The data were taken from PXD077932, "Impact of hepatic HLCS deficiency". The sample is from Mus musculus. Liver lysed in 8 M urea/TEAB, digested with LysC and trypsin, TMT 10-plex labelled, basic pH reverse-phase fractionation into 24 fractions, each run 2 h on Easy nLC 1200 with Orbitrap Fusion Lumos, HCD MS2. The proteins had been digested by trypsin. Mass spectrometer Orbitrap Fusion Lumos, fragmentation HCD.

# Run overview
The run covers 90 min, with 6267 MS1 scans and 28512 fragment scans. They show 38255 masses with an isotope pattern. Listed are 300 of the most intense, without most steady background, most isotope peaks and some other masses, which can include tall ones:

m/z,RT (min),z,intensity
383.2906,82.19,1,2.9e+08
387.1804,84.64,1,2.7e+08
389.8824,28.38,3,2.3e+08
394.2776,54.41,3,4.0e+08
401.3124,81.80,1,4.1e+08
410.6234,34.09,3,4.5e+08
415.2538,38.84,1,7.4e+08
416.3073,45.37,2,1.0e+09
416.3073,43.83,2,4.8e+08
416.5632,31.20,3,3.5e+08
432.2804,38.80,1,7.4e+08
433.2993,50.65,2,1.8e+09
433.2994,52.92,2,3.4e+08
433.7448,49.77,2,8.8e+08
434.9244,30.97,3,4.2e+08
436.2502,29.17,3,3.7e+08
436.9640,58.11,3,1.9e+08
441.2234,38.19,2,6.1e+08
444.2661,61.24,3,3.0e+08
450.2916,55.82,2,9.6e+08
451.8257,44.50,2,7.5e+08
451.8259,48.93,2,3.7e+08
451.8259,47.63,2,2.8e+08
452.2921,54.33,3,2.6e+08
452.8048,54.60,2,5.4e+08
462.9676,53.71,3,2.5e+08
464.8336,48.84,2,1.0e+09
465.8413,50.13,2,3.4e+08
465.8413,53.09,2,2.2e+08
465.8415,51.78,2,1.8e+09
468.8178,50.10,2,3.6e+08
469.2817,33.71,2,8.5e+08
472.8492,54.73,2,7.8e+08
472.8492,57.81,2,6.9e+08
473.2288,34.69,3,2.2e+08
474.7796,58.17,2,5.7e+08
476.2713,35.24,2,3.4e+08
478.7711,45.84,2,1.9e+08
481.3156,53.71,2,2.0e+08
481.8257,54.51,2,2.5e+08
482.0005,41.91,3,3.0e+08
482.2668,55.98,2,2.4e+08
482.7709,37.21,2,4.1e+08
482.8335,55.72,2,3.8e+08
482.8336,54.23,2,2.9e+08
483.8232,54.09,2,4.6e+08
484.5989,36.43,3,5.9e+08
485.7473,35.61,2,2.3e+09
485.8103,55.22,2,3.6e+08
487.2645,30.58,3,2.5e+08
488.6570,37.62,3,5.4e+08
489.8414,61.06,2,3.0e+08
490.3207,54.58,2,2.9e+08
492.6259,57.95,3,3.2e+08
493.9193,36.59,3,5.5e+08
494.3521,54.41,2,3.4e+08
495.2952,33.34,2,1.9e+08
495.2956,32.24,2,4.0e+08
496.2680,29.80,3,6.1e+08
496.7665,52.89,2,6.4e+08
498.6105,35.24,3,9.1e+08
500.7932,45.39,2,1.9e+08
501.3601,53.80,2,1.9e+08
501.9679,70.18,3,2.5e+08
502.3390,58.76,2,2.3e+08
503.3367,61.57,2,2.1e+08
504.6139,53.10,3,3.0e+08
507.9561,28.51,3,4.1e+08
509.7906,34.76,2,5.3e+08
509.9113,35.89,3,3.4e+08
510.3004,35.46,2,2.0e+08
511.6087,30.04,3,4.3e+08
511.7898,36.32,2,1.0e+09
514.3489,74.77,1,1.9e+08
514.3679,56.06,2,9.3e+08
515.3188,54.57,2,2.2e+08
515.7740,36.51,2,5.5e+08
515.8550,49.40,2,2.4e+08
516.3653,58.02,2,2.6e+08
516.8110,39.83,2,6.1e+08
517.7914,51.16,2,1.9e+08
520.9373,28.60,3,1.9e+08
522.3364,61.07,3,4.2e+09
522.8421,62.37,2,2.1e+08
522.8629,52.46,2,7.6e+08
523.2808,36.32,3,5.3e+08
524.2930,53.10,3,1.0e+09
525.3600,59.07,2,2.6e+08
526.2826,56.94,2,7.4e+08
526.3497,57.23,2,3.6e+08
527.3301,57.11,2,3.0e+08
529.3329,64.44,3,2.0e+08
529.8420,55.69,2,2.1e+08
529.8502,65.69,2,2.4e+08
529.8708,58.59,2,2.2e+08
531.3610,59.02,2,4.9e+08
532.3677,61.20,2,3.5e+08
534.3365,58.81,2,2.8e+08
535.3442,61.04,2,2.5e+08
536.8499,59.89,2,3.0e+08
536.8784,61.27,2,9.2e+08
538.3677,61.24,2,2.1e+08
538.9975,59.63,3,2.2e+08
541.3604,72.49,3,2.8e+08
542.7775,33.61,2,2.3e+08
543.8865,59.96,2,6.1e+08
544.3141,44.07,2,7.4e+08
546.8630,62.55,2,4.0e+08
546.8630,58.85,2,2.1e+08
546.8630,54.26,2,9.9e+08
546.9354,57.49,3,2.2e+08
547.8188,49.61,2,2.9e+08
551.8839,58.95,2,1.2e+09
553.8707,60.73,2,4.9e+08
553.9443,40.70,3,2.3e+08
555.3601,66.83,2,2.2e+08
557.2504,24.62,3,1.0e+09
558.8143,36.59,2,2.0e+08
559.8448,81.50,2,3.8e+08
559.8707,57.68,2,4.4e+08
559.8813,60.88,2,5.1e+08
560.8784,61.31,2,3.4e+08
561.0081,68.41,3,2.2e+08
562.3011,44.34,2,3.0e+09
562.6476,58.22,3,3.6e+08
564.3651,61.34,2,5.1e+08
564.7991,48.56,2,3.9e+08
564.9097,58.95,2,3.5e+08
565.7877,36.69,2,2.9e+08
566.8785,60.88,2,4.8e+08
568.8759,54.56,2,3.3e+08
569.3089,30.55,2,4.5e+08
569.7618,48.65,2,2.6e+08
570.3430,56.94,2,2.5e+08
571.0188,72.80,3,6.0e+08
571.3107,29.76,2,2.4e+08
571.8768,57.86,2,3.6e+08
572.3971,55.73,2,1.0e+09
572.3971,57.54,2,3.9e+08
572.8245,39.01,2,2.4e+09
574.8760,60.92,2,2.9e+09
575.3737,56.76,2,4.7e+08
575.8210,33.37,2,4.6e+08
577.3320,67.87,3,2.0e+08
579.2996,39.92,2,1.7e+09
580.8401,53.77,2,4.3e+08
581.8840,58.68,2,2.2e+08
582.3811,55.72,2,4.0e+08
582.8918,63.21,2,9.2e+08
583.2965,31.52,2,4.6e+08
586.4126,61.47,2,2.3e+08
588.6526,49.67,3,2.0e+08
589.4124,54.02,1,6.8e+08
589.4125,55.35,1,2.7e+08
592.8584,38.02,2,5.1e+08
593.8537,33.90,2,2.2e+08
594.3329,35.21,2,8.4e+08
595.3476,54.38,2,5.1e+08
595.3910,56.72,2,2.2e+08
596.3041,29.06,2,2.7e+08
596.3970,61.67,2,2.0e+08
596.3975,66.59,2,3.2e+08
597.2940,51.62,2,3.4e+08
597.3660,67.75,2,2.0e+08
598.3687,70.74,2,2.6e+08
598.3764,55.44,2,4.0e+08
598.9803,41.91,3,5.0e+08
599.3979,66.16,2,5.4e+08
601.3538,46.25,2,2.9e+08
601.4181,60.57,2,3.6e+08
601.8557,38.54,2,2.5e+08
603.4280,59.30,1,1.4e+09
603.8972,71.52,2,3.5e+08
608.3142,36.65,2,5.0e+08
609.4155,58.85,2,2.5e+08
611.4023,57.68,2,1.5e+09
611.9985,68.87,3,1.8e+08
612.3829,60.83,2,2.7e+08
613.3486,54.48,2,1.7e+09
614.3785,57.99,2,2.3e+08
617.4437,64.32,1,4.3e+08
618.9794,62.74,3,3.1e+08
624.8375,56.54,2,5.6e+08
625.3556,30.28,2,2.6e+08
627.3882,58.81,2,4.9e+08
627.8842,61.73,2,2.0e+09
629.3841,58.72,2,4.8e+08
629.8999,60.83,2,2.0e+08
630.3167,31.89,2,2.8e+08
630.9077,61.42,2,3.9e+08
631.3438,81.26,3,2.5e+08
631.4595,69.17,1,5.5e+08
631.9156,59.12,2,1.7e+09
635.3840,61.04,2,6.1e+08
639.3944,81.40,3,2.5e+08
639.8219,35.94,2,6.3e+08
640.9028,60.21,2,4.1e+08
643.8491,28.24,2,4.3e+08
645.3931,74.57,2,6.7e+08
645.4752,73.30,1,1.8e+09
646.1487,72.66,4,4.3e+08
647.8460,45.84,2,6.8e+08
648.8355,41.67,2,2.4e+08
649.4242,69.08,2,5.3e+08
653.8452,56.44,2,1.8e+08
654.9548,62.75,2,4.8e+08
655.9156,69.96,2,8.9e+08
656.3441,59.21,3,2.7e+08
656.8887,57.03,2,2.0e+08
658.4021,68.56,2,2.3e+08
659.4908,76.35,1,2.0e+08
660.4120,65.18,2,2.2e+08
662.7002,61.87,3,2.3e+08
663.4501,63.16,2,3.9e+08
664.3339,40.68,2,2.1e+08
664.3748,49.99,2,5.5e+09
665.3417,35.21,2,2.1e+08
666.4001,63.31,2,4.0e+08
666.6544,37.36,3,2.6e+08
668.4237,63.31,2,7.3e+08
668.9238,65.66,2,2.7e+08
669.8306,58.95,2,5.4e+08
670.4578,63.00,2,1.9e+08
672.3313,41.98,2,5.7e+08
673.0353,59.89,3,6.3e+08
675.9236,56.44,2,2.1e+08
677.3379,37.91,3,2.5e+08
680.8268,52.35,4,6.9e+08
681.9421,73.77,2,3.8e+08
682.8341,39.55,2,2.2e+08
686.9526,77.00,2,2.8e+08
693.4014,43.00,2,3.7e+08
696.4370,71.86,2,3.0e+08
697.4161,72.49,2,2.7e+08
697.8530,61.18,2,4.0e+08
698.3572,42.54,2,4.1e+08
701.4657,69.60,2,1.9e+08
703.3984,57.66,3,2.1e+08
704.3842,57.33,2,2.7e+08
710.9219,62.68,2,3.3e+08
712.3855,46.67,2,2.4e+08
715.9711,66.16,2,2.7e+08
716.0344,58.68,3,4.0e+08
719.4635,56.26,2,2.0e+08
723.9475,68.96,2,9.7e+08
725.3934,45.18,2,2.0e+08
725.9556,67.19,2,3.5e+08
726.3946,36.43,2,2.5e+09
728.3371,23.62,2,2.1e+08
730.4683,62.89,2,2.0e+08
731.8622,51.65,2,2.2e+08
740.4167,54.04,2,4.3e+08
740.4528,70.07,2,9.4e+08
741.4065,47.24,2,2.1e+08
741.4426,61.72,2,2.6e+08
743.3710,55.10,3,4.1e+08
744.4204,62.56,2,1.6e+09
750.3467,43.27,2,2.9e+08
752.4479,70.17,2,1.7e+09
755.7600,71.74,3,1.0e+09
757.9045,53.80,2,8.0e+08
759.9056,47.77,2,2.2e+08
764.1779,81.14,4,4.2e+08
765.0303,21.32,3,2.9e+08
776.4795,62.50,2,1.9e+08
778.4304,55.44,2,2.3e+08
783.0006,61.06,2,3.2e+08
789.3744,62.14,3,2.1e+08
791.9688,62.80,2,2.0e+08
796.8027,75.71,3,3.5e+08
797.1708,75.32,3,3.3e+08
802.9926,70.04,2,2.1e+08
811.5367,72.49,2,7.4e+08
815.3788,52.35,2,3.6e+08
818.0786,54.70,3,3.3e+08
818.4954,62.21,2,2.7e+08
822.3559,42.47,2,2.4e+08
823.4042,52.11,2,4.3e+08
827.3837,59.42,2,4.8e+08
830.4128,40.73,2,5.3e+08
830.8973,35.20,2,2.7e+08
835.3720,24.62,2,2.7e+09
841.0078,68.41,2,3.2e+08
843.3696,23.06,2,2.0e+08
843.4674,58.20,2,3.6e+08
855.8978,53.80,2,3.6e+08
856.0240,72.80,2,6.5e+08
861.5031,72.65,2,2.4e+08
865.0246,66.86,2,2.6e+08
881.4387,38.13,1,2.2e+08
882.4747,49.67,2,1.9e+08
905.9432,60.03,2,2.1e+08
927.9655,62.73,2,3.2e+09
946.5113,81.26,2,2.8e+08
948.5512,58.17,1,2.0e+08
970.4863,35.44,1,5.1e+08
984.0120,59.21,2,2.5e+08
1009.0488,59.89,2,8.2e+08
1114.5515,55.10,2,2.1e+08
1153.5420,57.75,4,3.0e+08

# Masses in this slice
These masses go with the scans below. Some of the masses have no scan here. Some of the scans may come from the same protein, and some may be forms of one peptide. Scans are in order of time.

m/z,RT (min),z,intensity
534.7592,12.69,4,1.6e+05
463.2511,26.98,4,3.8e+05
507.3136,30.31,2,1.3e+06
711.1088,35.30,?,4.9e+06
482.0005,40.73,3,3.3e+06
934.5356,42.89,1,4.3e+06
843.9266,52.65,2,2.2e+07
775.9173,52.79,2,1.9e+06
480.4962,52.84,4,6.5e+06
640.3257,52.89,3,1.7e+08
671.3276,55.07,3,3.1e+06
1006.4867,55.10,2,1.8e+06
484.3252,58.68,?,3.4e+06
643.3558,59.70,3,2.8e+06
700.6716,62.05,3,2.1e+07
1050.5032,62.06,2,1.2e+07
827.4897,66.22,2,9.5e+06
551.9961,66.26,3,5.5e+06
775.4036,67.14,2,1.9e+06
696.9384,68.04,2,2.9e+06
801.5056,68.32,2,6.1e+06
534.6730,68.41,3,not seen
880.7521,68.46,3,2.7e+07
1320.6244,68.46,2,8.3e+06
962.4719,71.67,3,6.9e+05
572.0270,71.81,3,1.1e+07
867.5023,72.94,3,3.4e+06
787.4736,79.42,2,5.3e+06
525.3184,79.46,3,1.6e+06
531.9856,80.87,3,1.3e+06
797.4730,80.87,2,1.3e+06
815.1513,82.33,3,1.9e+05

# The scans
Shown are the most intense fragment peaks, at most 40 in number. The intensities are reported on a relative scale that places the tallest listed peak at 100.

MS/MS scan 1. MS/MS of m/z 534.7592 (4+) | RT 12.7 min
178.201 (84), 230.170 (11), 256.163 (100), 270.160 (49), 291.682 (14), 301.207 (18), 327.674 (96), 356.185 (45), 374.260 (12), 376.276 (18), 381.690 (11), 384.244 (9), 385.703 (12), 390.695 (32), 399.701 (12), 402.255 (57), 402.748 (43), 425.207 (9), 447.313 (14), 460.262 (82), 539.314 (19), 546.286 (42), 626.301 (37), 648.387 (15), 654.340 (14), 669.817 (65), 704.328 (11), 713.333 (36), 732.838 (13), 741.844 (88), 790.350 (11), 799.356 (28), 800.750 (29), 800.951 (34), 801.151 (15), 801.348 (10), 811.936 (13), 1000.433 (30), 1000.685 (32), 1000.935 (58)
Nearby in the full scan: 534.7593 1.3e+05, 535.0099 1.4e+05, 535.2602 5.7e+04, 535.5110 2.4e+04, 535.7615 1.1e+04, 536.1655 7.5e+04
Candidates: {"(tmt)-ATHDGSSC(cam)GDDRNSAK(tmt)": "almost certain"}
Protein: Lysosome-associated membrane glycoprotein 2 (Lamp2, P17047)
Matched peaks:
- 230.170: cleaved tag
- 270.160: b3^2
- 301.207: b1
- 327.674: b4^2
- 356.185: b5^2
- 374.260: a2
- 376.276: y1
- 384.244: b2-H2O
- 390.695: b6-H2O^2
- 399.701: b6^2
- 402.255: b2
- 402.748: y5^2
- 447.313: y2
- 460.262: y6^2
- 539.314: b3
- 546.286: y8^2
- 626.301: y9^2
- 648.387: y4
- 654.340: b4
- 669.817: y10^2
- 704.328: y11-H2O^2
- 713.333: y11^2
- 732.838: y12-H2O^2
- 741.844: y12^2
- 790.350: y13-H2O^2
- 799.356: y13^2

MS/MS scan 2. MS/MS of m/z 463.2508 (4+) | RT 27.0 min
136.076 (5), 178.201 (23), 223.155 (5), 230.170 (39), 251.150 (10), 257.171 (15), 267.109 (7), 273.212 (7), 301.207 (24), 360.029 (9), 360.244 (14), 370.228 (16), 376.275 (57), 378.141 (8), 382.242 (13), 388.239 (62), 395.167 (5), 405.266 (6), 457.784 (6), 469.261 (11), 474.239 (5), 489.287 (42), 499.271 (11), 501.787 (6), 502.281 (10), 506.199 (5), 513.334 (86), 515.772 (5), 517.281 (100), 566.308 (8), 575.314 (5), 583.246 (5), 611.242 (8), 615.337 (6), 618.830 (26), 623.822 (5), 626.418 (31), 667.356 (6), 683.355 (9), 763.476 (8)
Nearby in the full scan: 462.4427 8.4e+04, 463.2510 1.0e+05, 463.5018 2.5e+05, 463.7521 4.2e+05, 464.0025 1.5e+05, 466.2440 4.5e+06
Candidates: {"(tmt)-ASEPSEQEHLHK(tmt)": "almost certain"}
Protein: NADPH--cytochrome P450 reductase (Por, P37040)
Matched peaks:
- 223.155: HL-CO internal
- 230.170: cleaved tag
- 251.150: HL internal
- 257.171: y2^2
- 267.109: EH internal
- 273.212: a1
- 301.207: b1
- 360.244: a2
- 370.228: b2-H2O
- 376.275: y1
- 382.242: y4^2
- 388.239: b2
- 395.167: QEH internal
- 489.287: a3
- 499.271: b3-H2O
- 501.787: y6-H2O^2
- 502.281: y6-NH3^2
- 513.334: y2
- 517.281: b3
- 566.308: y7-H2O^2
- 575.314: y7^2
- 618.830: y8^2
- 626.418: y3
- 667.356: y9^2
- 683.355: b5-H2O
- 763.476: y4

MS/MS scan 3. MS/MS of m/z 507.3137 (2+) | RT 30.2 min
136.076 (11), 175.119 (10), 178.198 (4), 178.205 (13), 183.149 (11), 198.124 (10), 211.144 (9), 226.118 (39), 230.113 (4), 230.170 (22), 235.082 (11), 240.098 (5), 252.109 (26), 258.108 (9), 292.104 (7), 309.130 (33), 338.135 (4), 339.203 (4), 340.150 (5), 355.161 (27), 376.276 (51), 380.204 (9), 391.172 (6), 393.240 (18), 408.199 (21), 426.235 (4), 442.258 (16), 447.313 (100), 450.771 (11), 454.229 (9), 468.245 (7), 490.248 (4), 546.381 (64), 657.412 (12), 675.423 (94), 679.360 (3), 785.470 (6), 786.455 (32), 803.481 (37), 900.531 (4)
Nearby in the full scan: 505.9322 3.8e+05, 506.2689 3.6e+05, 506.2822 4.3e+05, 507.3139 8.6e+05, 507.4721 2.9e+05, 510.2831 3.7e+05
Candidates: {"LPQEVAK(tmt)": "almost certain"}
Protein: Deoxynucleoside triphosphate triphosphohydrolase SAMHD1 (Samhd1, Q60710)
Matched peaks:
- 183.149: a2
- 198.124: PQ-CO internal
- 211.144: b2
- 226.118: PQ internal
- 230.113: QE-CO internal
- 230.170: cleaved tag
- 240.098: QE-H2O internal
- 258.108: QE internal
- 339.203: b3
- 355.161: PQE internal
- 376.276: y1
- 393.240: y5-H2O^2
- 442.258: y6-NH3^2
- 447.313: y2
- 450.771: y6^2
- 454.229: PQEV internal
- 468.245: b4
- 546.381: y3
- 657.412: y4-H2O
- 675.423: y4
- 785.470: y5-H2O
- 786.455: y5-NH3
- 803.481: y5
- 900.531: y6

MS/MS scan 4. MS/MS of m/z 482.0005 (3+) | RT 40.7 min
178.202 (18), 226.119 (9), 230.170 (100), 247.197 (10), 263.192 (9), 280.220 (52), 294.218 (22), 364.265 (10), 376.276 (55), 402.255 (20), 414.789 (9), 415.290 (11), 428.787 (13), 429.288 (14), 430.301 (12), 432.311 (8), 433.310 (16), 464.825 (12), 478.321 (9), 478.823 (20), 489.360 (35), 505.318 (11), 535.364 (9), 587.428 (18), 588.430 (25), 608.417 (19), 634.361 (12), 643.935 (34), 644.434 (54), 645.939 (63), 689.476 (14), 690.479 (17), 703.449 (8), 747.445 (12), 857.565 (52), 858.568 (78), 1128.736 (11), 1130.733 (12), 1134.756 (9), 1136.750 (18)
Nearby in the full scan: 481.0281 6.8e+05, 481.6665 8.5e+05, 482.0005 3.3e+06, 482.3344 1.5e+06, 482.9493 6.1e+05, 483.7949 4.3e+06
Candidates: {"(tmt)-K(tmt)PATVLK(tmt)": "almost certain"}
Protein: 5'-3' exoribonuclease 2 (Xrn2, Q9DBR1)
Matched peaks:
- 230.170: cleaved tag
- 294.218: b1^2
- 376.276: y1
- 428.787: b4^2
- 429.288: y6^2
- 478.321: b5^2
- 489.360: y2
- 587.428: b1
- 588.430: y3
- 689.476: y4
- 857.565: y6

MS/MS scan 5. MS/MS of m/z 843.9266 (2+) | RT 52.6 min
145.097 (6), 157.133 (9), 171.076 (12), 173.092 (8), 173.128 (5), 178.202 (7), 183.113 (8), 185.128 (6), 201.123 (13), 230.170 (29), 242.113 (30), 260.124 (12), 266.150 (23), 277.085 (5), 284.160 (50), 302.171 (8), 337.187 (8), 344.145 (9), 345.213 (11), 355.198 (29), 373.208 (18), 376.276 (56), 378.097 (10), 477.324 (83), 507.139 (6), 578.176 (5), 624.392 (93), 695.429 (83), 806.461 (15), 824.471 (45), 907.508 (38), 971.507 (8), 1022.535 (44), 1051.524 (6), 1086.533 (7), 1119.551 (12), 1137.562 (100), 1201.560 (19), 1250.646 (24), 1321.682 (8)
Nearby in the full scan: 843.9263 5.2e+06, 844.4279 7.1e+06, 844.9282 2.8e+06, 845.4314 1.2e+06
Candidates: {"ISTAIDDM(ox)EAFTK(tmt)": "almost certain"}
Protein: Deoxynucleoside triphosphate triphosphohydrolase SAMHD1 (Samhd1, Q60710)
Matched peaks:
- 145.097: TA-CO internal
- 157.133: AI-CO internal
- 173.092: TA internal
- 173.128: a2
- 183.113: b2-H2O
- 185.128: AI internal
- 201.123: b2
- 230.170: cleaved tag
- 242.113: STA-H2O internal
- 260.124: STA internal
- 277.085: M(ox)E internal
- 284.160: b3-H2O
- 302.171: b3
- 344.145: IDD internal
- 345.213: a4
- 355.198: b4-H2O
- 373.208: b4
- 376.276: y1
- 378.097: DDM(ox) internal
- 477.324: y2
- 507.139: DDM(ox)E internal
- 624.392: y3
- 695.429: y4
- 806.461: y5-H2O
- 824.471: y5
- 907.508: y6-CH4SO
- 971.507: y6
- 1022.535: y7-CH4SO
- 1086.533: y7
- 1137.562: y8-CH4SO
- 1201.560: y8
- 1250.646: y9-CH4SO
- 1321.682: y10-CH4SO

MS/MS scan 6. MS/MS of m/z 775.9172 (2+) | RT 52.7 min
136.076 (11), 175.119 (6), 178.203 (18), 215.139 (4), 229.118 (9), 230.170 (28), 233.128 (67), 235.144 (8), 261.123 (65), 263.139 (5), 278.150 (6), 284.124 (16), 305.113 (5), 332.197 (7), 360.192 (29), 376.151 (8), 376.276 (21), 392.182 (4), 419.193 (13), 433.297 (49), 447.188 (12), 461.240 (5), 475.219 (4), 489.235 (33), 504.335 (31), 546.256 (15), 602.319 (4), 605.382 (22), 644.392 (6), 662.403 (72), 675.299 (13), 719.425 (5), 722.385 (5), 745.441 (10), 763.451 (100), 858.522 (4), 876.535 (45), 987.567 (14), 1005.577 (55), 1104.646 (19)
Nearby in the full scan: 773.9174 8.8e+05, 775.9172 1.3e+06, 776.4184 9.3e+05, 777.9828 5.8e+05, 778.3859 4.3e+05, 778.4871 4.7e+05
Candidates: {"ADPYVEITGTAGK(tmt)": "almost certain"}
Protein: Deoxynucleoside triphosphate triphosphohydrolase SAMHD1 (Samhd1, Q60710)
Matched peaks:
- 136.076: immonium Y
- 215.139: IT internal
- 229.118: VE internal
- 230.170: cleaved tag
- 233.128: PY-CO internal
- 235.144: YV-CO internal
- 261.123: PY internal
- 263.139: YV internal
- 284.124: b3
- 360.192: PYV internal
- 376.151: DPY internal
- 376.276: y1
- 392.182: YVE internal
- 419.193: a4
- 433.297: y2
- 447.188: b4
- 475.219: DPYV internal
- 489.235: PYVE internal
- 504.335: y3
- 546.256: b5
- 602.319: PYVEI internal
- 605.382: y4
- 644.392: y5-H2O
- 662.403: y5
- 675.299: b6
- 745.441: y6-H2O
- 763.451: y6
- 858.522: y7-H2O
- 876.535: y7
- 987.567: y8-H2O
- 1005.577: y8
- 1104.646: y9

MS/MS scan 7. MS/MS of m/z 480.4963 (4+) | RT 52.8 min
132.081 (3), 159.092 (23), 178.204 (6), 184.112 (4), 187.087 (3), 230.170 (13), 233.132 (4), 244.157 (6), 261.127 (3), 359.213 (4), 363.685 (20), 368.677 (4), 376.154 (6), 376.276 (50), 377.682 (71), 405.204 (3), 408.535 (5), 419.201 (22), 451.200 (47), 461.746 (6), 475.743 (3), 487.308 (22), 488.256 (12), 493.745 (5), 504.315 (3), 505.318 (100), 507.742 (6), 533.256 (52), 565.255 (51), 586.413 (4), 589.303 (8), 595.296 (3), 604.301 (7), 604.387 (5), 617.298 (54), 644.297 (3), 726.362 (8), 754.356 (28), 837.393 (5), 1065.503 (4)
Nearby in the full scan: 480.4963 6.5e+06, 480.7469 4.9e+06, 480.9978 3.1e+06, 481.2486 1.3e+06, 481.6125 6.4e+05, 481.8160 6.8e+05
Candidates: {"(tmt)-EEEHM(ox)IDWVEK(tmt)": "almost certain"}
Protein: ATP synthase peripheral stalk subunit b, mitochondrial (Atp5pb, Q9CQQ7)
Matched peaks:
- 159.092: immonium W
- 230.170: cleaved tag
- 233.132: M(ox)I-CO internal
- 244.157: y2-H2O^2
- 261.127: M(ox)I internal
- 359.213: b1
- 368.677: b4-H2O^2
- 376.154: M(ox)ID internal
- 376.276: y1
- 377.682: b4^2
- 451.200: b5^2
- 487.308: y2-H2O
- 488.256: b2
- 505.318: y2
- 507.742: b6^2
- 565.255: b7^2
- 589.303: a3
- 604.387: y3
- 617.298: b3
- 726.362: a4
- 754.356: b4
- 837.393: b5-CH4SO
- 1065.503: b7-CH4SO

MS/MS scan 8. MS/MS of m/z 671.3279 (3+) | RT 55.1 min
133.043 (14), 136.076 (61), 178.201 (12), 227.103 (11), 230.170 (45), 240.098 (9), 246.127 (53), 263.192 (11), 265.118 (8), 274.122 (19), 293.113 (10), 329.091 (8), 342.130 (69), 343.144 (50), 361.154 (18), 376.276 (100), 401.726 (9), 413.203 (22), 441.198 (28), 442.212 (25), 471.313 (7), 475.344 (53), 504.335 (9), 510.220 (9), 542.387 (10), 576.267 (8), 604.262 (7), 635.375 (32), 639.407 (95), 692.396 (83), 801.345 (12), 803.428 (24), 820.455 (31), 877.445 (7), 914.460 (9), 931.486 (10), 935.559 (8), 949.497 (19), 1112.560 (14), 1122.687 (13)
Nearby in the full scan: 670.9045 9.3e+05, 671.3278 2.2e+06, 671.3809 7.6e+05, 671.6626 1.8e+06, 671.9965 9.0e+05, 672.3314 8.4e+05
Candidates: {"C(cam)ISVPEDVYEQGC(cam)VK(tmt)": "almost certain"}
Protein: Acetyl-CoA carboxylase 2 (Acacb, E9Q4Z2)
Matched peaks:
- 133.043: a1
- 136.076: immonium Y
- 227.103: PE internal
- 230.170: cleaved tag
- 246.127: a2
- 265.118: YE-CO internal
- 274.122: b2
- 293.113: YE internal
- 342.130: PED internal
- 343.144: b3-H2O
- 361.154: b3
- 376.276: y1
- 413.203: SVPE internal
- 441.198: VPED internal
- 442.212: b4-H2O
- 475.344: y2
- 604.262: PEDVY internal
- 635.375: y3
- 692.396: y4
- 801.345: b7
- 803.428: y5-NH3
- 820.455: y5
- 931.486: y6-H2O
- 949.497: y6
- 1112.560: y7

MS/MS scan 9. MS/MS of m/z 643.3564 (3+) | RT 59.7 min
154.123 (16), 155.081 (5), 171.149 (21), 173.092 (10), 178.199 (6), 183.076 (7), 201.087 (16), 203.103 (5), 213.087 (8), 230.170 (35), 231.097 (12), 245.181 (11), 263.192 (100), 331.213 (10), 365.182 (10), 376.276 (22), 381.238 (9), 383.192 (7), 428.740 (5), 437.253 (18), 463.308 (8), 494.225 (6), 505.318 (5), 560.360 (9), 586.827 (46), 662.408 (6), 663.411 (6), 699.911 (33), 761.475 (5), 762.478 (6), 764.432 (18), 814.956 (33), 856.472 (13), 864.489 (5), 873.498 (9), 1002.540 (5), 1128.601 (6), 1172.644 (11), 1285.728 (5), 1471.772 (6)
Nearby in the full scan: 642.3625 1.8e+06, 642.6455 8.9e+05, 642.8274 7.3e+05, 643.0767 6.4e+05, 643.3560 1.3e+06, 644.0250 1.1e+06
Candidates: {"EAVTEILGIEPDREK(tmt)": "almost certain"}
Protein: Translin (Tsn, Q62348)
Matched peaks:
- 173.092: a2
- 183.076: b2-H2O
- 201.087: b2
- 203.103: TE-CO internal
- 213.087: PD internal
- 230.170: cleaved tag
- 231.097: TE internal
- 331.213: y3^2
- 376.276: y1
- 383.192: b4-H2O
- 428.740: y5-NH3^2
- 437.253: y5^2
- 505.318: y2
- 586.827: y8^2
- 699.911: y10^2
- 764.432: y11^2
- 814.956: y12^2
- 856.472: y5-NH3
- 864.489: y13^2
- 873.498: y5
- 1002.540: y6
- 1172.644: y8
- 1285.728: y9

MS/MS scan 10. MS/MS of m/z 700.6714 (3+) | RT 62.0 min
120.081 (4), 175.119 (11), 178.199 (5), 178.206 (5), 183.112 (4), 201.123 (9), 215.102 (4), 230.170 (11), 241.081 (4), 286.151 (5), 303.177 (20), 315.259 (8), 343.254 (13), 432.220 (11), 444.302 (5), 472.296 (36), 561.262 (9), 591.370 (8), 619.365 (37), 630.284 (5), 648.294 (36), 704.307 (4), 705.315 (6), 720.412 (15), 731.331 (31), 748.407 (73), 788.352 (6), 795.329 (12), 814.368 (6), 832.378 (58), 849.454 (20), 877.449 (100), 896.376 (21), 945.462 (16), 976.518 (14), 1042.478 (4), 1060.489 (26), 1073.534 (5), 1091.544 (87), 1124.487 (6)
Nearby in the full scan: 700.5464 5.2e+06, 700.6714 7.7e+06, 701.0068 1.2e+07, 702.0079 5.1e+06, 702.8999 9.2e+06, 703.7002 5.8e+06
Candidates: {"(tmt)-IEFEEVDITM(ox)SEEQR": "almost certain"}
Protein: SH3 domain-binding glutamic acid-rich-like protein 2 (Sh3bgrl2, Q8BG73)
Matched peaks:
- 120.081: immonium F
- 175.119: y1
- 215.102: VD internal
- 230.170: cleaved tag
- 286.151: y2-NH3
- 303.177: y2
- 315.259: a1
- 343.254: b1
- 432.220: y3
- 444.302: a2
- 472.296: b2
- 561.262: y4
- 591.370: a3
- 619.365: b3
- 630.284: y5-H2O
- 648.294: y5
- 720.412: a4
- 731.331: y6-CH4SO
- 748.407: b4
- 795.329: y6
- 832.378: y7-CH4SO
- 849.454: a5
- 877.449: b5
- 896.376: y7
- 945.462: y8-CH4SO
- 976.518: b6
- 1060.489: y9-CH4SO
- 1073.534: b7-H2O
- 1091.544: b7
- 1124.487: y9

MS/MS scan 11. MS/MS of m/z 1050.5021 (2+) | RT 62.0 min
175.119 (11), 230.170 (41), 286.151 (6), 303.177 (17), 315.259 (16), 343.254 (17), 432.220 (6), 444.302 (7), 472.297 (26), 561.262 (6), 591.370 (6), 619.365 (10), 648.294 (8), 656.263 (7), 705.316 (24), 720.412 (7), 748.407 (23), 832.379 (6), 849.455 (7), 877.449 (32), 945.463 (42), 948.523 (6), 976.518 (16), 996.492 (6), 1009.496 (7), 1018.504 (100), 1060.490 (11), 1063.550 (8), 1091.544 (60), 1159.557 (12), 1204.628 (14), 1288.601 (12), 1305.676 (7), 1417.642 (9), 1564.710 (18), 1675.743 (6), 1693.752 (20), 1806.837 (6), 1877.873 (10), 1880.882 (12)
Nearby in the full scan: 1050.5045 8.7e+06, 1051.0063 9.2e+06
The same neutral mass as scan 10, in a different charge state and at about the same time. The peaks in common include scan 10's b5, b6, b7, y1, y2, y3, y4 and y5.
Candidates: {"(tmt)-IEFEEVDITM(ox)SEEQR": "almost certain"}
Protein: SH3 domain-binding glutamic acid-rich-like protein 2 (Sh3bgrl2, Q8BG73)
Matched peaks:
- 175.119: y1
- 230.170: cleaved tag
- 286.151: y2-NH3
- 303.177: y2
- 315.259: a1
- 343.254: b1
- 432.220: y3
- 444.302: a2
- 472.297: b2
- 561.262: y4
- 591.370: a3
- 619.365: b3
- 648.294: y5
- 720.412: a4
- 748.407: b4
- 832.379: y7-CH4SO
- 849.455: a5
- 877.449: b5
- 945.463: y8-CH4SO
- 948.523: a6
- 976.518: b6
- 1018.504: prec-CH4SO^2
- 1060.490: y9-CH4SO
- 1063.550: a7
- 1091.544: b7
- 1159.557: y10-CH4SO
- 1204.628: b8
- 1288.601: y11-CH4SO
- 1305.676: b9
- 1417.642: y12-CH4SO
- 1564.710: y13-CH4SO
- 1693.752: y14-CH4SO

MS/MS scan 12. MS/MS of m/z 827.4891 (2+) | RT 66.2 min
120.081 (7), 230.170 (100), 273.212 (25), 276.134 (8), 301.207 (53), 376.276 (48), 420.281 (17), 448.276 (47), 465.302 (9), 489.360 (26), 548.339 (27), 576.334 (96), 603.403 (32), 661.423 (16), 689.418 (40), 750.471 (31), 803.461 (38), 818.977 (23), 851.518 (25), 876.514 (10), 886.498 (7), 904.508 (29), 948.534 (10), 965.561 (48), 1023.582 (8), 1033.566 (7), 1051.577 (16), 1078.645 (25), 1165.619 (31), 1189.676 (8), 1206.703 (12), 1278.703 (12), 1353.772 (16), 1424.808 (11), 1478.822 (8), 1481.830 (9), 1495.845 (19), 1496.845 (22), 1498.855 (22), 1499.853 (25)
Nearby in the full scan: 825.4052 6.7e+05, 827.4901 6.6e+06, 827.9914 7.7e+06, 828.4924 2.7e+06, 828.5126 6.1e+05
Candidates: {"(tmt)-AFQINTFNLK(tmt)": "almost certain"}
Protein: Lysosome-associated membrane glycoprotein 2 (Lamp2, P17047)
Matched peaks:
- 120.081: immonium F
- 230.170: cleaved tag
- 273.212: a1
- 276.134: FQ internal
- 301.207: b1
- 376.276: y1
- 420.281: a2
- 448.276: b2
- 489.360: y2
- 548.339: a3
- 576.334: b3
- 603.403: y3
- 661.423: a4
- 689.418: b4
- 750.471: y4
- 803.461: b5
- 818.977: prec-NH3^2
- 851.518: y5
- 876.514: a6
- 886.498: b6-H2O
- 904.508: b6
- 948.534: y6-NH3
- 965.561: y6
- 1023.582: a7
- 1033.566: b7-H2O
- 1051.577: b7
- 1078.645: y7
- 1165.619: b8
- 1189.676: y8-NH3
- 1206.703: y8
- 1278.703: b9
- 1353.772: y9

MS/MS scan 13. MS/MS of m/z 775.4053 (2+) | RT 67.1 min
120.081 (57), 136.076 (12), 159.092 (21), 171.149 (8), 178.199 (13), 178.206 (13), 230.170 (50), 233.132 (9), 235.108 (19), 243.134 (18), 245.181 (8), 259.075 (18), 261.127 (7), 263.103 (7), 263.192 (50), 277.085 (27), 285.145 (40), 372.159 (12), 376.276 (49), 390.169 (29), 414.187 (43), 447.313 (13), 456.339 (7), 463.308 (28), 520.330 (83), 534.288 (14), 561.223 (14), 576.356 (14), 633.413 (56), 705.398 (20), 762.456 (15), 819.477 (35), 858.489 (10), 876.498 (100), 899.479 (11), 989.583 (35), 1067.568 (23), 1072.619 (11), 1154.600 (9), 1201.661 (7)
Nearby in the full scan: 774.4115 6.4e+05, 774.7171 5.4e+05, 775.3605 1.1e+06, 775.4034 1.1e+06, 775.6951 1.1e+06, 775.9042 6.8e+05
Candidates: not identified

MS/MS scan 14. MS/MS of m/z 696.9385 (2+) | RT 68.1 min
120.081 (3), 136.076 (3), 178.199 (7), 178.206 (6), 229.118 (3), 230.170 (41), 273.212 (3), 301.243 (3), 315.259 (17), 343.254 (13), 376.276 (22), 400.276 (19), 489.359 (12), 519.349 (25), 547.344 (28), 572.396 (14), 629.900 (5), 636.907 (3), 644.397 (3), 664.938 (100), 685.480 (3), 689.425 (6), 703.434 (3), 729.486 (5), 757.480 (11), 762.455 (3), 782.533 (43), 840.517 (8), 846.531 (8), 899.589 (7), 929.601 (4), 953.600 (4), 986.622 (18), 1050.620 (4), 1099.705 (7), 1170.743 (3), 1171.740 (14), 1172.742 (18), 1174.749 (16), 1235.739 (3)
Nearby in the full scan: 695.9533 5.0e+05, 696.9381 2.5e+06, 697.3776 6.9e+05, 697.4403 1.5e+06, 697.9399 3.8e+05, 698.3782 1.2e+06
Candidates: {"(tmt)-IGFPLM(ox)IK(tmt)": "almost certain"}
Protein: Acetyl-CoA carboxylase 2 (Acacb, E9Q4Z2)
Matched peaks:
- 120.081: immonium F
- 230.170: cleaved tag
- 315.259: a1
- 343.254: b1
- 376.276: y1
- 400.276: b2
- 489.359: y2
- 519.349: a3
- 547.344: b3
- 572.396: y3-CH4SO
- 644.397: b4
- 664.938: prec-CH4SO^2
- 685.480: y4-CH4SO
- 729.486: a5
- 757.480: b5
- 782.533: y5-CH4SO
- 840.517: b6-CH4SO
- 846.531: y5
- 929.601: y6-CH4SO
- 953.600: b7-CH4SO
- 986.622: y7-CH4SO
- 1050.620: y7

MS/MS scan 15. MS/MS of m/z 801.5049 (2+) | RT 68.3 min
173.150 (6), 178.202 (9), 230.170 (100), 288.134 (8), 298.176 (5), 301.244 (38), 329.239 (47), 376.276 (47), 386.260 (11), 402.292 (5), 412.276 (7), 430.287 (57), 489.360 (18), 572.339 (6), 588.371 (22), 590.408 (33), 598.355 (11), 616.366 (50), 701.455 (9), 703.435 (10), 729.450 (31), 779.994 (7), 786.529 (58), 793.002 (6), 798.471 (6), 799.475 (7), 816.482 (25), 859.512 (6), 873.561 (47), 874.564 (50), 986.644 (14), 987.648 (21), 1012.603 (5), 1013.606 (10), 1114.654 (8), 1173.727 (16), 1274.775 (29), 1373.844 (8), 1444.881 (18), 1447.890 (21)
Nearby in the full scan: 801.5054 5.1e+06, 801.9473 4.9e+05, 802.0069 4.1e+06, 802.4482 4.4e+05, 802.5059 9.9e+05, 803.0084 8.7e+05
Candidates: {"(tmt)-VTWISPVTLK(tmt)": "almost certain"}
Protein: Aldehyde oxidase 1 (Aox1, O54754)
Matched peaks:
- 230.170: cleaved tag
- 288.134: TW internal
- 298.176: ISP internal
- 301.244: a1
- 329.239: b1
- 376.276: y1
- 402.292: a2
- 412.276: b2-H2O
- 430.287: b2
- 489.360: y2
- 588.371: a3
- 590.408: y3
- 598.355: b3-H2O
- 616.366: b3
- 701.455: a4
- 729.450: b4
- 786.529: y5
- 798.471: b5-H2O
- 816.482: b5
- 873.561: y6
- 874.564: y6 M+1
- 986.644: y7
- 1012.603: b7

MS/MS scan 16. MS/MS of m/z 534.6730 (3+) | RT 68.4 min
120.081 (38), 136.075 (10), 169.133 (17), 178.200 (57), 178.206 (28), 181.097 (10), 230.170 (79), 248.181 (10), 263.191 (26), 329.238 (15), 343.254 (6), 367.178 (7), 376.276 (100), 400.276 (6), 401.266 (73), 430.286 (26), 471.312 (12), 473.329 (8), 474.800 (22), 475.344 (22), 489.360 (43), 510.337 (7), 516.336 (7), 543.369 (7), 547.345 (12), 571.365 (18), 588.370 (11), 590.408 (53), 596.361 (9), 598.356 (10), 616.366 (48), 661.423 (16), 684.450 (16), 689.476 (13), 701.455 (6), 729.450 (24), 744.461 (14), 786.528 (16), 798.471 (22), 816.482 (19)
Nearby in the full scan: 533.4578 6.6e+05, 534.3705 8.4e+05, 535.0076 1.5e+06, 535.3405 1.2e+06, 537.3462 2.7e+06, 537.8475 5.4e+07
Same neutral mass as scan 15, in a different charge state and at about the same time. Shared peaks include that scan's b2, b3, b4, b5, y1, y2, y3 and y5.
Candidates: {"(tmt)-VTWISPVTLK(tmt)": "almost certain"}
Protein: Aldehyde oxidase 1 (Aox1, O54754)
Matched peaks:
- 230.170: cleaved tag
- 329.238: b1
- 376.276: y1
- 430.286: b2
- 489.360: y2
- 588.370: a3
- 590.408: y3
- 598.356: b3-H2O
- 616.366: b3
- 689.476: y4
- 701.455: a4
- 729.450: b4
- 786.528: y5
- 798.471: b5-H2O
- 816.482: b5

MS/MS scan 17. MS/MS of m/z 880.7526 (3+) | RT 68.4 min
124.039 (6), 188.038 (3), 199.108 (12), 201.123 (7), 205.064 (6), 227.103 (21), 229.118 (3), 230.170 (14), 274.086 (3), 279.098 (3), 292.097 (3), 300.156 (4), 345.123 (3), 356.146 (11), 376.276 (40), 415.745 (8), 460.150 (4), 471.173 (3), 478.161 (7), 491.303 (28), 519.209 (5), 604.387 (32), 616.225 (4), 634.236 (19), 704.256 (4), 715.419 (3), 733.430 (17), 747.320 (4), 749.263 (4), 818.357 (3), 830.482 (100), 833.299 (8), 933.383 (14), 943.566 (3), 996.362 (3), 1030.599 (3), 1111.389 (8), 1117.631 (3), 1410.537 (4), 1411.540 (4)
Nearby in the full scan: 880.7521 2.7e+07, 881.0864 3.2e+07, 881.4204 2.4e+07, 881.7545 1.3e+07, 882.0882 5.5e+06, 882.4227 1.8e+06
Candidates: {"GM(ox)SADPEEYDLADLSSLPEIDK(tmt)": "almost certain"}
Protein: NADPH--cytochrome P450 reductase (Por, P37040)
Matched peaks:
- 199.108: PE-CO internal
- 201.123: LS internal
- 205.064: b2
- 227.103: PE internal
- 229.118: DL internal
- 230.170: cleaved tag
- 274.086: b3-H2O
- 279.098: YD internal
- 292.097: b3
- 300.156: DLA internal
- 345.123: b4-H2O
- 356.146: PEE internal
- 376.276: y1
- 415.745: y5^2
- 460.150: b5-H2O
- 471.173: DPEE internal
- 478.161: b5
- 491.303: y2
- 519.209: PEEY internal
- 604.387: y3
- 634.236: PEEYD internal
- 704.256: b7
- 715.419: y4-H2O
- 733.430: y4
- 747.320: PEEYDL internal
- 830.482: y5
- 833.299: b8
- 943.566: y6
- 996.362: b9
- 1030.599: y7
- 1111.389: b10
- 1117.631: y8
- 1410.537: b13
- 1411.540: b13 M+1

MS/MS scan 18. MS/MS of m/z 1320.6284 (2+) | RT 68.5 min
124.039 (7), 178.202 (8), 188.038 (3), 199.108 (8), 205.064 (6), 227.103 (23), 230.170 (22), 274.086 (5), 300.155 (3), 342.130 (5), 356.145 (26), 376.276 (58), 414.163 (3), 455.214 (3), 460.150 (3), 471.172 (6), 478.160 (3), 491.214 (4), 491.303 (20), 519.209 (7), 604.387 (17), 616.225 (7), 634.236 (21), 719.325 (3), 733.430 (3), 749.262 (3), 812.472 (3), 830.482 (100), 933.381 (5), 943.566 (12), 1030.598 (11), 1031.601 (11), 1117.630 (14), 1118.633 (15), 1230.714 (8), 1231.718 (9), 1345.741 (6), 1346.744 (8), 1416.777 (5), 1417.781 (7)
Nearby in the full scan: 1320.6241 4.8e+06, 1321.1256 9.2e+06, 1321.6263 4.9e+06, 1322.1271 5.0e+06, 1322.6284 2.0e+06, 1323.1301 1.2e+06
The same neutral mass as scan 17, at another charge and at about the same time. The peaks in common include scan 17's y1, y2, y3, y4, y5, y6, y7 and y8.
Candidates: {"GM(ox)SADPEEYDLADLSSLPEIDK(tmt)": "almost certain"}
Protein: NADPH--cytochrome P450 reductase (Por, P37040)
Matched peaks:
- 199.108: PE-CO internal
- 205.064: b2
- 227.103: PE internal
- 230.170: cleaved tag
- 274.086: b3-H2O
- 300.155: DLA internal
- 342.130: DPE internal
- 356.145: PEE internal
- 376.276: y1
- 414.163: b5-CH4SO
- 455.214: PEID internal
- 460.150: b5-H2O
- 471.172: DPEE internal
- 478.160: b5
- 491.303: y2
- 519.209: PEEY internal
- 604.387: y3
- 634.236: PEEYD internal
- 733.430: y4
- 812.472: y5-H2O
- 830.482: y5
- 943.566: y6
- 1030.598: y7
- 1031.601: y7 M+1
- 1117.630: y8
- 1118.633: y8 M+1
- 1230.714: y9
- 1231.718: y9 M+1
- 1345.741: y10
- 1346.744: y10 M+1
- 1416.777: y11
- 1417.781: y11 M+1

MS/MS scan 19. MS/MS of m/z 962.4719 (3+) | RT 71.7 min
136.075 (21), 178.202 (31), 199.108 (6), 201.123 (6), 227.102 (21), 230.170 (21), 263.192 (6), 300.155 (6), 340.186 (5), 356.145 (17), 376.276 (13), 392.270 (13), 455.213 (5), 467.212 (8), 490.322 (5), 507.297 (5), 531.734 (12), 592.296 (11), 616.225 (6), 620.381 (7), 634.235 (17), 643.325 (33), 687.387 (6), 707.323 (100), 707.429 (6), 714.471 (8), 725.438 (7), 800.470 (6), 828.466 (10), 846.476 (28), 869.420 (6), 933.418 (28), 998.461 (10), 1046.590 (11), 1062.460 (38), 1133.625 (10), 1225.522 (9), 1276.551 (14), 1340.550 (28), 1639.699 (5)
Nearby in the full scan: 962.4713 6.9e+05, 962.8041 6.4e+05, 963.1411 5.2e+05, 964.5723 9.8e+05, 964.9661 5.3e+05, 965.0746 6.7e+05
Candidates: no peptide assigned

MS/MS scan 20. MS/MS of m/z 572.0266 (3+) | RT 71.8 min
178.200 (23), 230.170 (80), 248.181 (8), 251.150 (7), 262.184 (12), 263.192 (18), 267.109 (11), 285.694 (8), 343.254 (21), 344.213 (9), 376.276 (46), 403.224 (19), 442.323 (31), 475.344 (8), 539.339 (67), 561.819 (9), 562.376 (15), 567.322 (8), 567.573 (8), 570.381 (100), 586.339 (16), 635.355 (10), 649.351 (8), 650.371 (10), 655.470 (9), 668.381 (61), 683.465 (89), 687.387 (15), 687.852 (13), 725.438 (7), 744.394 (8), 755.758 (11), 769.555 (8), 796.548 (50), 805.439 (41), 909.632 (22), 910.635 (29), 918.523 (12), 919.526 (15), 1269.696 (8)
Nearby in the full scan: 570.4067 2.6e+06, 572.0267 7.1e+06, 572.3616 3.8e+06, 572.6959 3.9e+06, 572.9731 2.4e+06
Candidates: {"(tmt)-LVQLILHEYK(tmt)": "almost certain"}
Protein: Developmentally-regulated GTP-binding protein 2 (Drg2, Q9QXB9)
Matched peaks:
- 230.170: cleaved tag
- 251.150: LH internal
- 267.109: HE internal
- 343.254: b1
- 376.276: y1
- 403.224: y4^2
- 442.323: b2
- 539.339: y2
- 570.381: b3
- 650.371: y3-H2O
- 655.470: a4
- 668.381: y3
- 683.465: b4
- 796.548: b5
- 805.439: y4
- 909.632: b6
- 918.523: y5

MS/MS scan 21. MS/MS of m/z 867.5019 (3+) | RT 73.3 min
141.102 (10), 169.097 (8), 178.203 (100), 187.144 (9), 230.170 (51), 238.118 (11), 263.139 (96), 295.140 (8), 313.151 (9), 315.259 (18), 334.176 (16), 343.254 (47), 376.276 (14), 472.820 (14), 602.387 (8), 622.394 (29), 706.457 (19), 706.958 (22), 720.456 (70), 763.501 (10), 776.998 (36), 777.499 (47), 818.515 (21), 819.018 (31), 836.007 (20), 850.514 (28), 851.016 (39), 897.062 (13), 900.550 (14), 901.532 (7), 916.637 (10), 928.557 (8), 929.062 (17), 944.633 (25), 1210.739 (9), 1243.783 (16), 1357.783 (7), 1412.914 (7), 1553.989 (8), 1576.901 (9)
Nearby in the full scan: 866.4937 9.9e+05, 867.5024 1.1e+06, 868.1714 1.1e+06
Candidates: {"(tmt)-LPFK(tmt)PTTPVIM(ox)VGPGTGVAPF": "highly likely"}
Protein: NADPH--cytochrome P450 reductase (Por, P37040)
Matched peaks:
- 141.102: AP-CO internal
- 169.097: AP internal
- 230.170: cleaved tag
- 263.139: y2
- 313.151: GPGT internal
- 315.259: a1
- 334.176: y3
- 343.254: b1
- 472.820: b4^2
- 602.387: PFK(tmt) internal
- 622.394: b7^2
- 720.456: b9^2
- 776.998: b10^2
- 777.499: b10^2 M+1
- 850.514: b11^2
- 851.016: b11^2 M+1
- 901.532: PFK(tmt)PTT internal
- 916.637: a4
- 928.557: b13^2
- 929.062: b13^2 M+1
- 944.633: b4
- 1243.783: b7

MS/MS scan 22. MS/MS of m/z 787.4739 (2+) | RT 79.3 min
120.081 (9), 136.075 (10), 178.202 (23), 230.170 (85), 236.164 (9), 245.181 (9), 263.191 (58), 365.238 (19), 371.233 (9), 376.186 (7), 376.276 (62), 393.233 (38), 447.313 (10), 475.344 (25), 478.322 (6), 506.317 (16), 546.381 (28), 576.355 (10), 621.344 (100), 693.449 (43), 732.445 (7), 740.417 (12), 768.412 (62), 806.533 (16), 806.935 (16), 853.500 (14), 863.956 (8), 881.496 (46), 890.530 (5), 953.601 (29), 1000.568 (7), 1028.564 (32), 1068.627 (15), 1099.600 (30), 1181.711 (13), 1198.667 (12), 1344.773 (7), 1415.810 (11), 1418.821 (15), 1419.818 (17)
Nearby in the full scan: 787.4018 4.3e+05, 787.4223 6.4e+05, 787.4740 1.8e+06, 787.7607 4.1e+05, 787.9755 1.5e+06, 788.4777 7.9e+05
Candidates: {"(tmt)-YLDFIFAVK(tmt)": "almost certain"}
Protein: Lysosome-associated membrane glycoprotein 2 (Lamp2, P17047)
Matched peaks:
- 120.081: immonium F
- 136.075: immonium Y
- 230.170: cleaved tag
- 365.238: a1
- 376.186: LDF internal
- 376.276: y1
- 393.233: b1
- 475.344: y2
- 478.322: a2
- 506.317: b2
- 546.381: y3
- 621.344: b3
- 693.449: y4
- 740.417: a4
- 768.412: b4
- 806.533: y5
- 853.500: a5
- 881.496: b5
- 953.601: y6
- 1000.568: a6
- 1028.564: b6
- 1068.627: y7
- 1099.600: b7
- 1181.711: y8
- 1198.667: b8

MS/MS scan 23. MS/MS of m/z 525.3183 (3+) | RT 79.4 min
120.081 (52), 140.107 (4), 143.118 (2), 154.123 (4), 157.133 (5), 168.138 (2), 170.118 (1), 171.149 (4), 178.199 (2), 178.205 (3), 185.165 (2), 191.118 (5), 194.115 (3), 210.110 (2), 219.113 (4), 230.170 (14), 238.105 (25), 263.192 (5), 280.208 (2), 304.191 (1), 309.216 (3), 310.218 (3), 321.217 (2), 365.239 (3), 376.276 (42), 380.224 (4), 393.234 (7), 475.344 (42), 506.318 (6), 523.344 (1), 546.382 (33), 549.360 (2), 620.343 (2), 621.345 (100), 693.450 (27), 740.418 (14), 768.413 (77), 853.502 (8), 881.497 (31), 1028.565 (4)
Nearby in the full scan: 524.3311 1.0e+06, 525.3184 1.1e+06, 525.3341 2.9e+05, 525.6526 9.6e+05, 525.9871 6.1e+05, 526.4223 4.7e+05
The same neutral mass as scan 22, in a different charge state and at about the same time. Recurring here: that scan's b3, b4, b5, b6, y1, y2, y3 and y4.
Candidates: {"(tmt)-YLDFIFAVK(tmt)": "almost certain"}
Protein: Lysosome-associated membrane glycoprotein 2 (Lamp2, P17047)
Matched peaks:
- 120.081: immonium F
- 191.118: FA-CO internal
- 219.113: FA internal
- 230.170: cleaved tag
- 365.239: a1
- 376.276: y1
- 393.234: b1
- 475.344: y2
- 506.318: b2
- 546.382: y3
- 621.345: b3
- 693.450: y4
- 740.418: a4
- 768.413: b4
- 853.502: a5
- 881.497: b5
- 1028.565: b6

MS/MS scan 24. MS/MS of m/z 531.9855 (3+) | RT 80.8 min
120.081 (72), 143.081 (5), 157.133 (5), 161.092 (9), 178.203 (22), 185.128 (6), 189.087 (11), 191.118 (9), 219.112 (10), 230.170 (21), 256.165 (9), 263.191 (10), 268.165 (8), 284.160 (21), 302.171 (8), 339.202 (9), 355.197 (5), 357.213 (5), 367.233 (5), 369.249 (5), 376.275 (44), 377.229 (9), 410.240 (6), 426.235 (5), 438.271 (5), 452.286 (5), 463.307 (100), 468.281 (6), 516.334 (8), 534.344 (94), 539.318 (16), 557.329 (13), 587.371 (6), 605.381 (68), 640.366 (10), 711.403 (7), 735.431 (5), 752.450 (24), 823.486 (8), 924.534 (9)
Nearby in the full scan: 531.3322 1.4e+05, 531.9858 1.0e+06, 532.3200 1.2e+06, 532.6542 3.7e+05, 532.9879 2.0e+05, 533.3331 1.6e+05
Candidates: {"TSILAAITAFAASK(tmt)": "almost certain"}
Protein: Aldehyde oxidase 1 (Aox1, O54754)
Matched peaks:
- 120.081: immonium F
- 143.081: AA internal
- 157.133: LA-CO internal
- 161.092: a2
- 185.128: LA internal
- 189.087: b2
- 191.118: AF-CO internal
- 219.112: AF internal
- 230.170: cleaved tag
- 256.165: LAA internal
- 284.160: b3-H2O
- 302.171: b3
- 357.213: AAIT internal
- 369.249: ILAA internal
- 376.275: y1
- 463.307: y2
- 468.281: b5-H2O
- 516.334: y3-H2O
- 534.344: y3
- 539.318: b6-H2O
- 557.329: b6
- 587.371: y4-H2O
- 605.381: y4
- 752.450: y5
- 823.486: y6
- 924.534: y7

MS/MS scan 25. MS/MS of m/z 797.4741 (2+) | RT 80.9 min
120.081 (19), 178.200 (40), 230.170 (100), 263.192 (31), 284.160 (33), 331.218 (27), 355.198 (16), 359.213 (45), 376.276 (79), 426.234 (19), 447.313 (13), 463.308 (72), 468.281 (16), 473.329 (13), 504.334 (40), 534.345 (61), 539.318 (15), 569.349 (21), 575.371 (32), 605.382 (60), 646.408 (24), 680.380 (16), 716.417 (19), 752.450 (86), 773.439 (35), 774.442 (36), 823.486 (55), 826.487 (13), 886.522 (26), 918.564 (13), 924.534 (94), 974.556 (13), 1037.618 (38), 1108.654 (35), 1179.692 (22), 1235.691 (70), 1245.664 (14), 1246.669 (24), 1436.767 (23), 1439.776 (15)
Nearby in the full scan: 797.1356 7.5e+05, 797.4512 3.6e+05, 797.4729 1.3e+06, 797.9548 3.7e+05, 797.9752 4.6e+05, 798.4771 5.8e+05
Same neutral mass as scan 24, in a different charge state and at about the same time. Shared peaks include scan 24's y1, y2, y3, y4, y5, y6 and y7.
Candidates: {"TSILAAITAFAASK(tmt)": "almost certain"}
Protein: Aldehyde oxidase 1 (Aox1, O54754)
Matched peaks:
- 120.081: immonium F
- 230.170: cleaved tag
- 284.160: b3-H2O
- 376.276: y1
- 463.308: y2
- 468.281: b5-H2O
- 534.345: y3
- 539.318: b6-H2O
- 605.382: y4
- 752.450: y5
- 823.486: y6
- 924.534: y7
- 1037.618: y8
- 1108.654: y9
- 1179.692: y10

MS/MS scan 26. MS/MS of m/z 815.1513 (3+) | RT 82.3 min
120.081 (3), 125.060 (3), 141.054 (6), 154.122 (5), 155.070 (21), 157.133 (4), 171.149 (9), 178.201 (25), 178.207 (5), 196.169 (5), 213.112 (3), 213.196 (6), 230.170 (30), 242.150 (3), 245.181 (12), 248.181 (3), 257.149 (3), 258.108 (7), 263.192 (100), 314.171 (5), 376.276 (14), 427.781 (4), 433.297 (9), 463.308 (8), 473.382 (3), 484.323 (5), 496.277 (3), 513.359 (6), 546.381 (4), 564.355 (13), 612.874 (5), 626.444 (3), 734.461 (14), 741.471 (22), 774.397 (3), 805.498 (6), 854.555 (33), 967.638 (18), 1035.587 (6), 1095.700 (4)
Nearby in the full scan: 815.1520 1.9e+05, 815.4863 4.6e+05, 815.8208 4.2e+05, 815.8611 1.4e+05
Candidates: {"(tmt)-AVILDLLQEALTEAGLTSK(tmt)": "almost certain"}
Protein: N(6)-L-threonylcarbamoyladenine synthase (Osgep, A0A0R4J1Y3)
Matched peaks:
- 230.170: cleaved tag
- 242.150: AGL internal
- 258.108: EAG internal
- 314.171: EAL internal
- 376.276: y1
- 463.308: y2
- 513.359: b3
- 564.355: y3
- 626.444: b4
- 734.461: y5
- 741.471: b5
- 805.498: y6
- 854.555: b6
- 967.638: b7
- 1035.587: y8
- 1095.700: b8

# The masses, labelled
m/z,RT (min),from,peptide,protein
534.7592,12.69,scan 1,(tmt)-ATHDGSSC(cam)GDDRNSAK(tmt),Lamp2
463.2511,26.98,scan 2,(tmt)-ASEPSEQEHLHK(tmt),Por
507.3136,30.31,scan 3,LPQEVAK(tmt),Samhd1
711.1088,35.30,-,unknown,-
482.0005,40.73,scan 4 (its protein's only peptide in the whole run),(tmt)-K(tmt)PATVLK(tmt),Xrn2 (rests on one peptide)
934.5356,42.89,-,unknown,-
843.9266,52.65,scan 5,ISTAIDDM(ox)EAFTK(tmt),Samhd1
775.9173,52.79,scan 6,ADPYVEITGTAGK(tmt),Samhd1
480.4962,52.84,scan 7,(tmt)-EEEHM(ox)IDWVEK(tmt),Atp5pb
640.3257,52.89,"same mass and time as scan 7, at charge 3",(tmt)-EEEHM(ox)IDWVEK(tmt),Atp5pb
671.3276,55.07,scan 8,C(cam)ISVPEDVYEQGC(cam)VK(tmt),Acacb
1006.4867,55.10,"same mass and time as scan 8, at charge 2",C(cam)ISVPEDVYEQGC(cam)VK(tmt),Acacb
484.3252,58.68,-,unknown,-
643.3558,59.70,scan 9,EAVTEILGIEPDREK(tmt),Tsn
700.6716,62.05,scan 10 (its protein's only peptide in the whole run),(tmt)-IEFEEVDITM(ox)SEEQR,Sh3bgrl2 (rests on one peptide)
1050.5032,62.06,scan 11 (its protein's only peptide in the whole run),(tmt)-IEFEEVDITM(ox)SEEQR,Sh3bgrl2 (rests on one peptide)
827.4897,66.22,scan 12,(tmt)-AFQINTFNLK(tmt),Lamp2
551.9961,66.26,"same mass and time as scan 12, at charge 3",(tmt)-AFQINTFNLK(tmt),Lamp2
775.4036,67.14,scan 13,unknown,-
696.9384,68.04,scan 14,(tmt)-IGFPLM(ox)IK(tmt),Acacb
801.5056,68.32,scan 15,(tmt)-VTWISPVTLK(tmt),Aox1
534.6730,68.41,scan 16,(tmt)-VTWISPVTLK(tmt),Aox1
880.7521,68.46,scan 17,GM(ox)SADPEEYDLADLSSLPEIDK(tmt),Por
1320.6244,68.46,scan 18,GM(ox)SADPEEYDLADLSSLPEIDK(tmt),Por
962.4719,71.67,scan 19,unknown,-
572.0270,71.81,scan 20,(tmt)-LVQLILHEYK(tmt),Drg2
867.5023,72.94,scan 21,(tmt)-LPFK(tmt)PTTPVIM(ox)VGPGTGVAPF,Por
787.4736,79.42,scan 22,(tmt)-YLDFIFAVK(tmt),Lamp2
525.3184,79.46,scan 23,(tmt)-YLDFIFAVK(tmt),Lamp2
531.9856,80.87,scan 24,TSILAAITAFAASK(tmt),Aox1
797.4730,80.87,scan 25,TSILAAITAFAASK(tmt),Aox1
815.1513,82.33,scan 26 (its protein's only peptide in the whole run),(tmt)-AVILDLLQEALTEAGLTSK(tmt),Osgep (rests on one peptide)

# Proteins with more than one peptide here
- Scans 1, 12, 22 and 23: 3 peptides of Lysosome-associated membrane glycoprotein 2 (Lamp2, P17047). These scans cover residues 68-83, 286-294 and 347-356 of its 415 residues.
- Scans 2, 17, 18 and 21: 3 peptides of NADPH--cytochrome P450 reductase (Por, P37040). These scans cover residues 109-130, 393-404 and 520-540 of its 678 residues.
- Scans 3, 5 and 6: 3 peptides of Deoxynucleoside triphosphate triphosphohydrolase SAMHD1 (Samhd1, Q60710). These scans cover residues 436-448, 452-464 and 518-524 of its 658 residues.
- Scans 8 and 14: 2 peptides of Acetyl-CoA carboxylase 2 (Acacb, E9Q4Z2). These scans cover residues 411-425 and 437-444 of its 2448 residues.
- Scans 15, 16, 24 and 25: 2 peptides of Aldehyde oxidase 1 (Aox1, O54754). These scans cover residues 240-249 and 809-822 of its 1333 residues.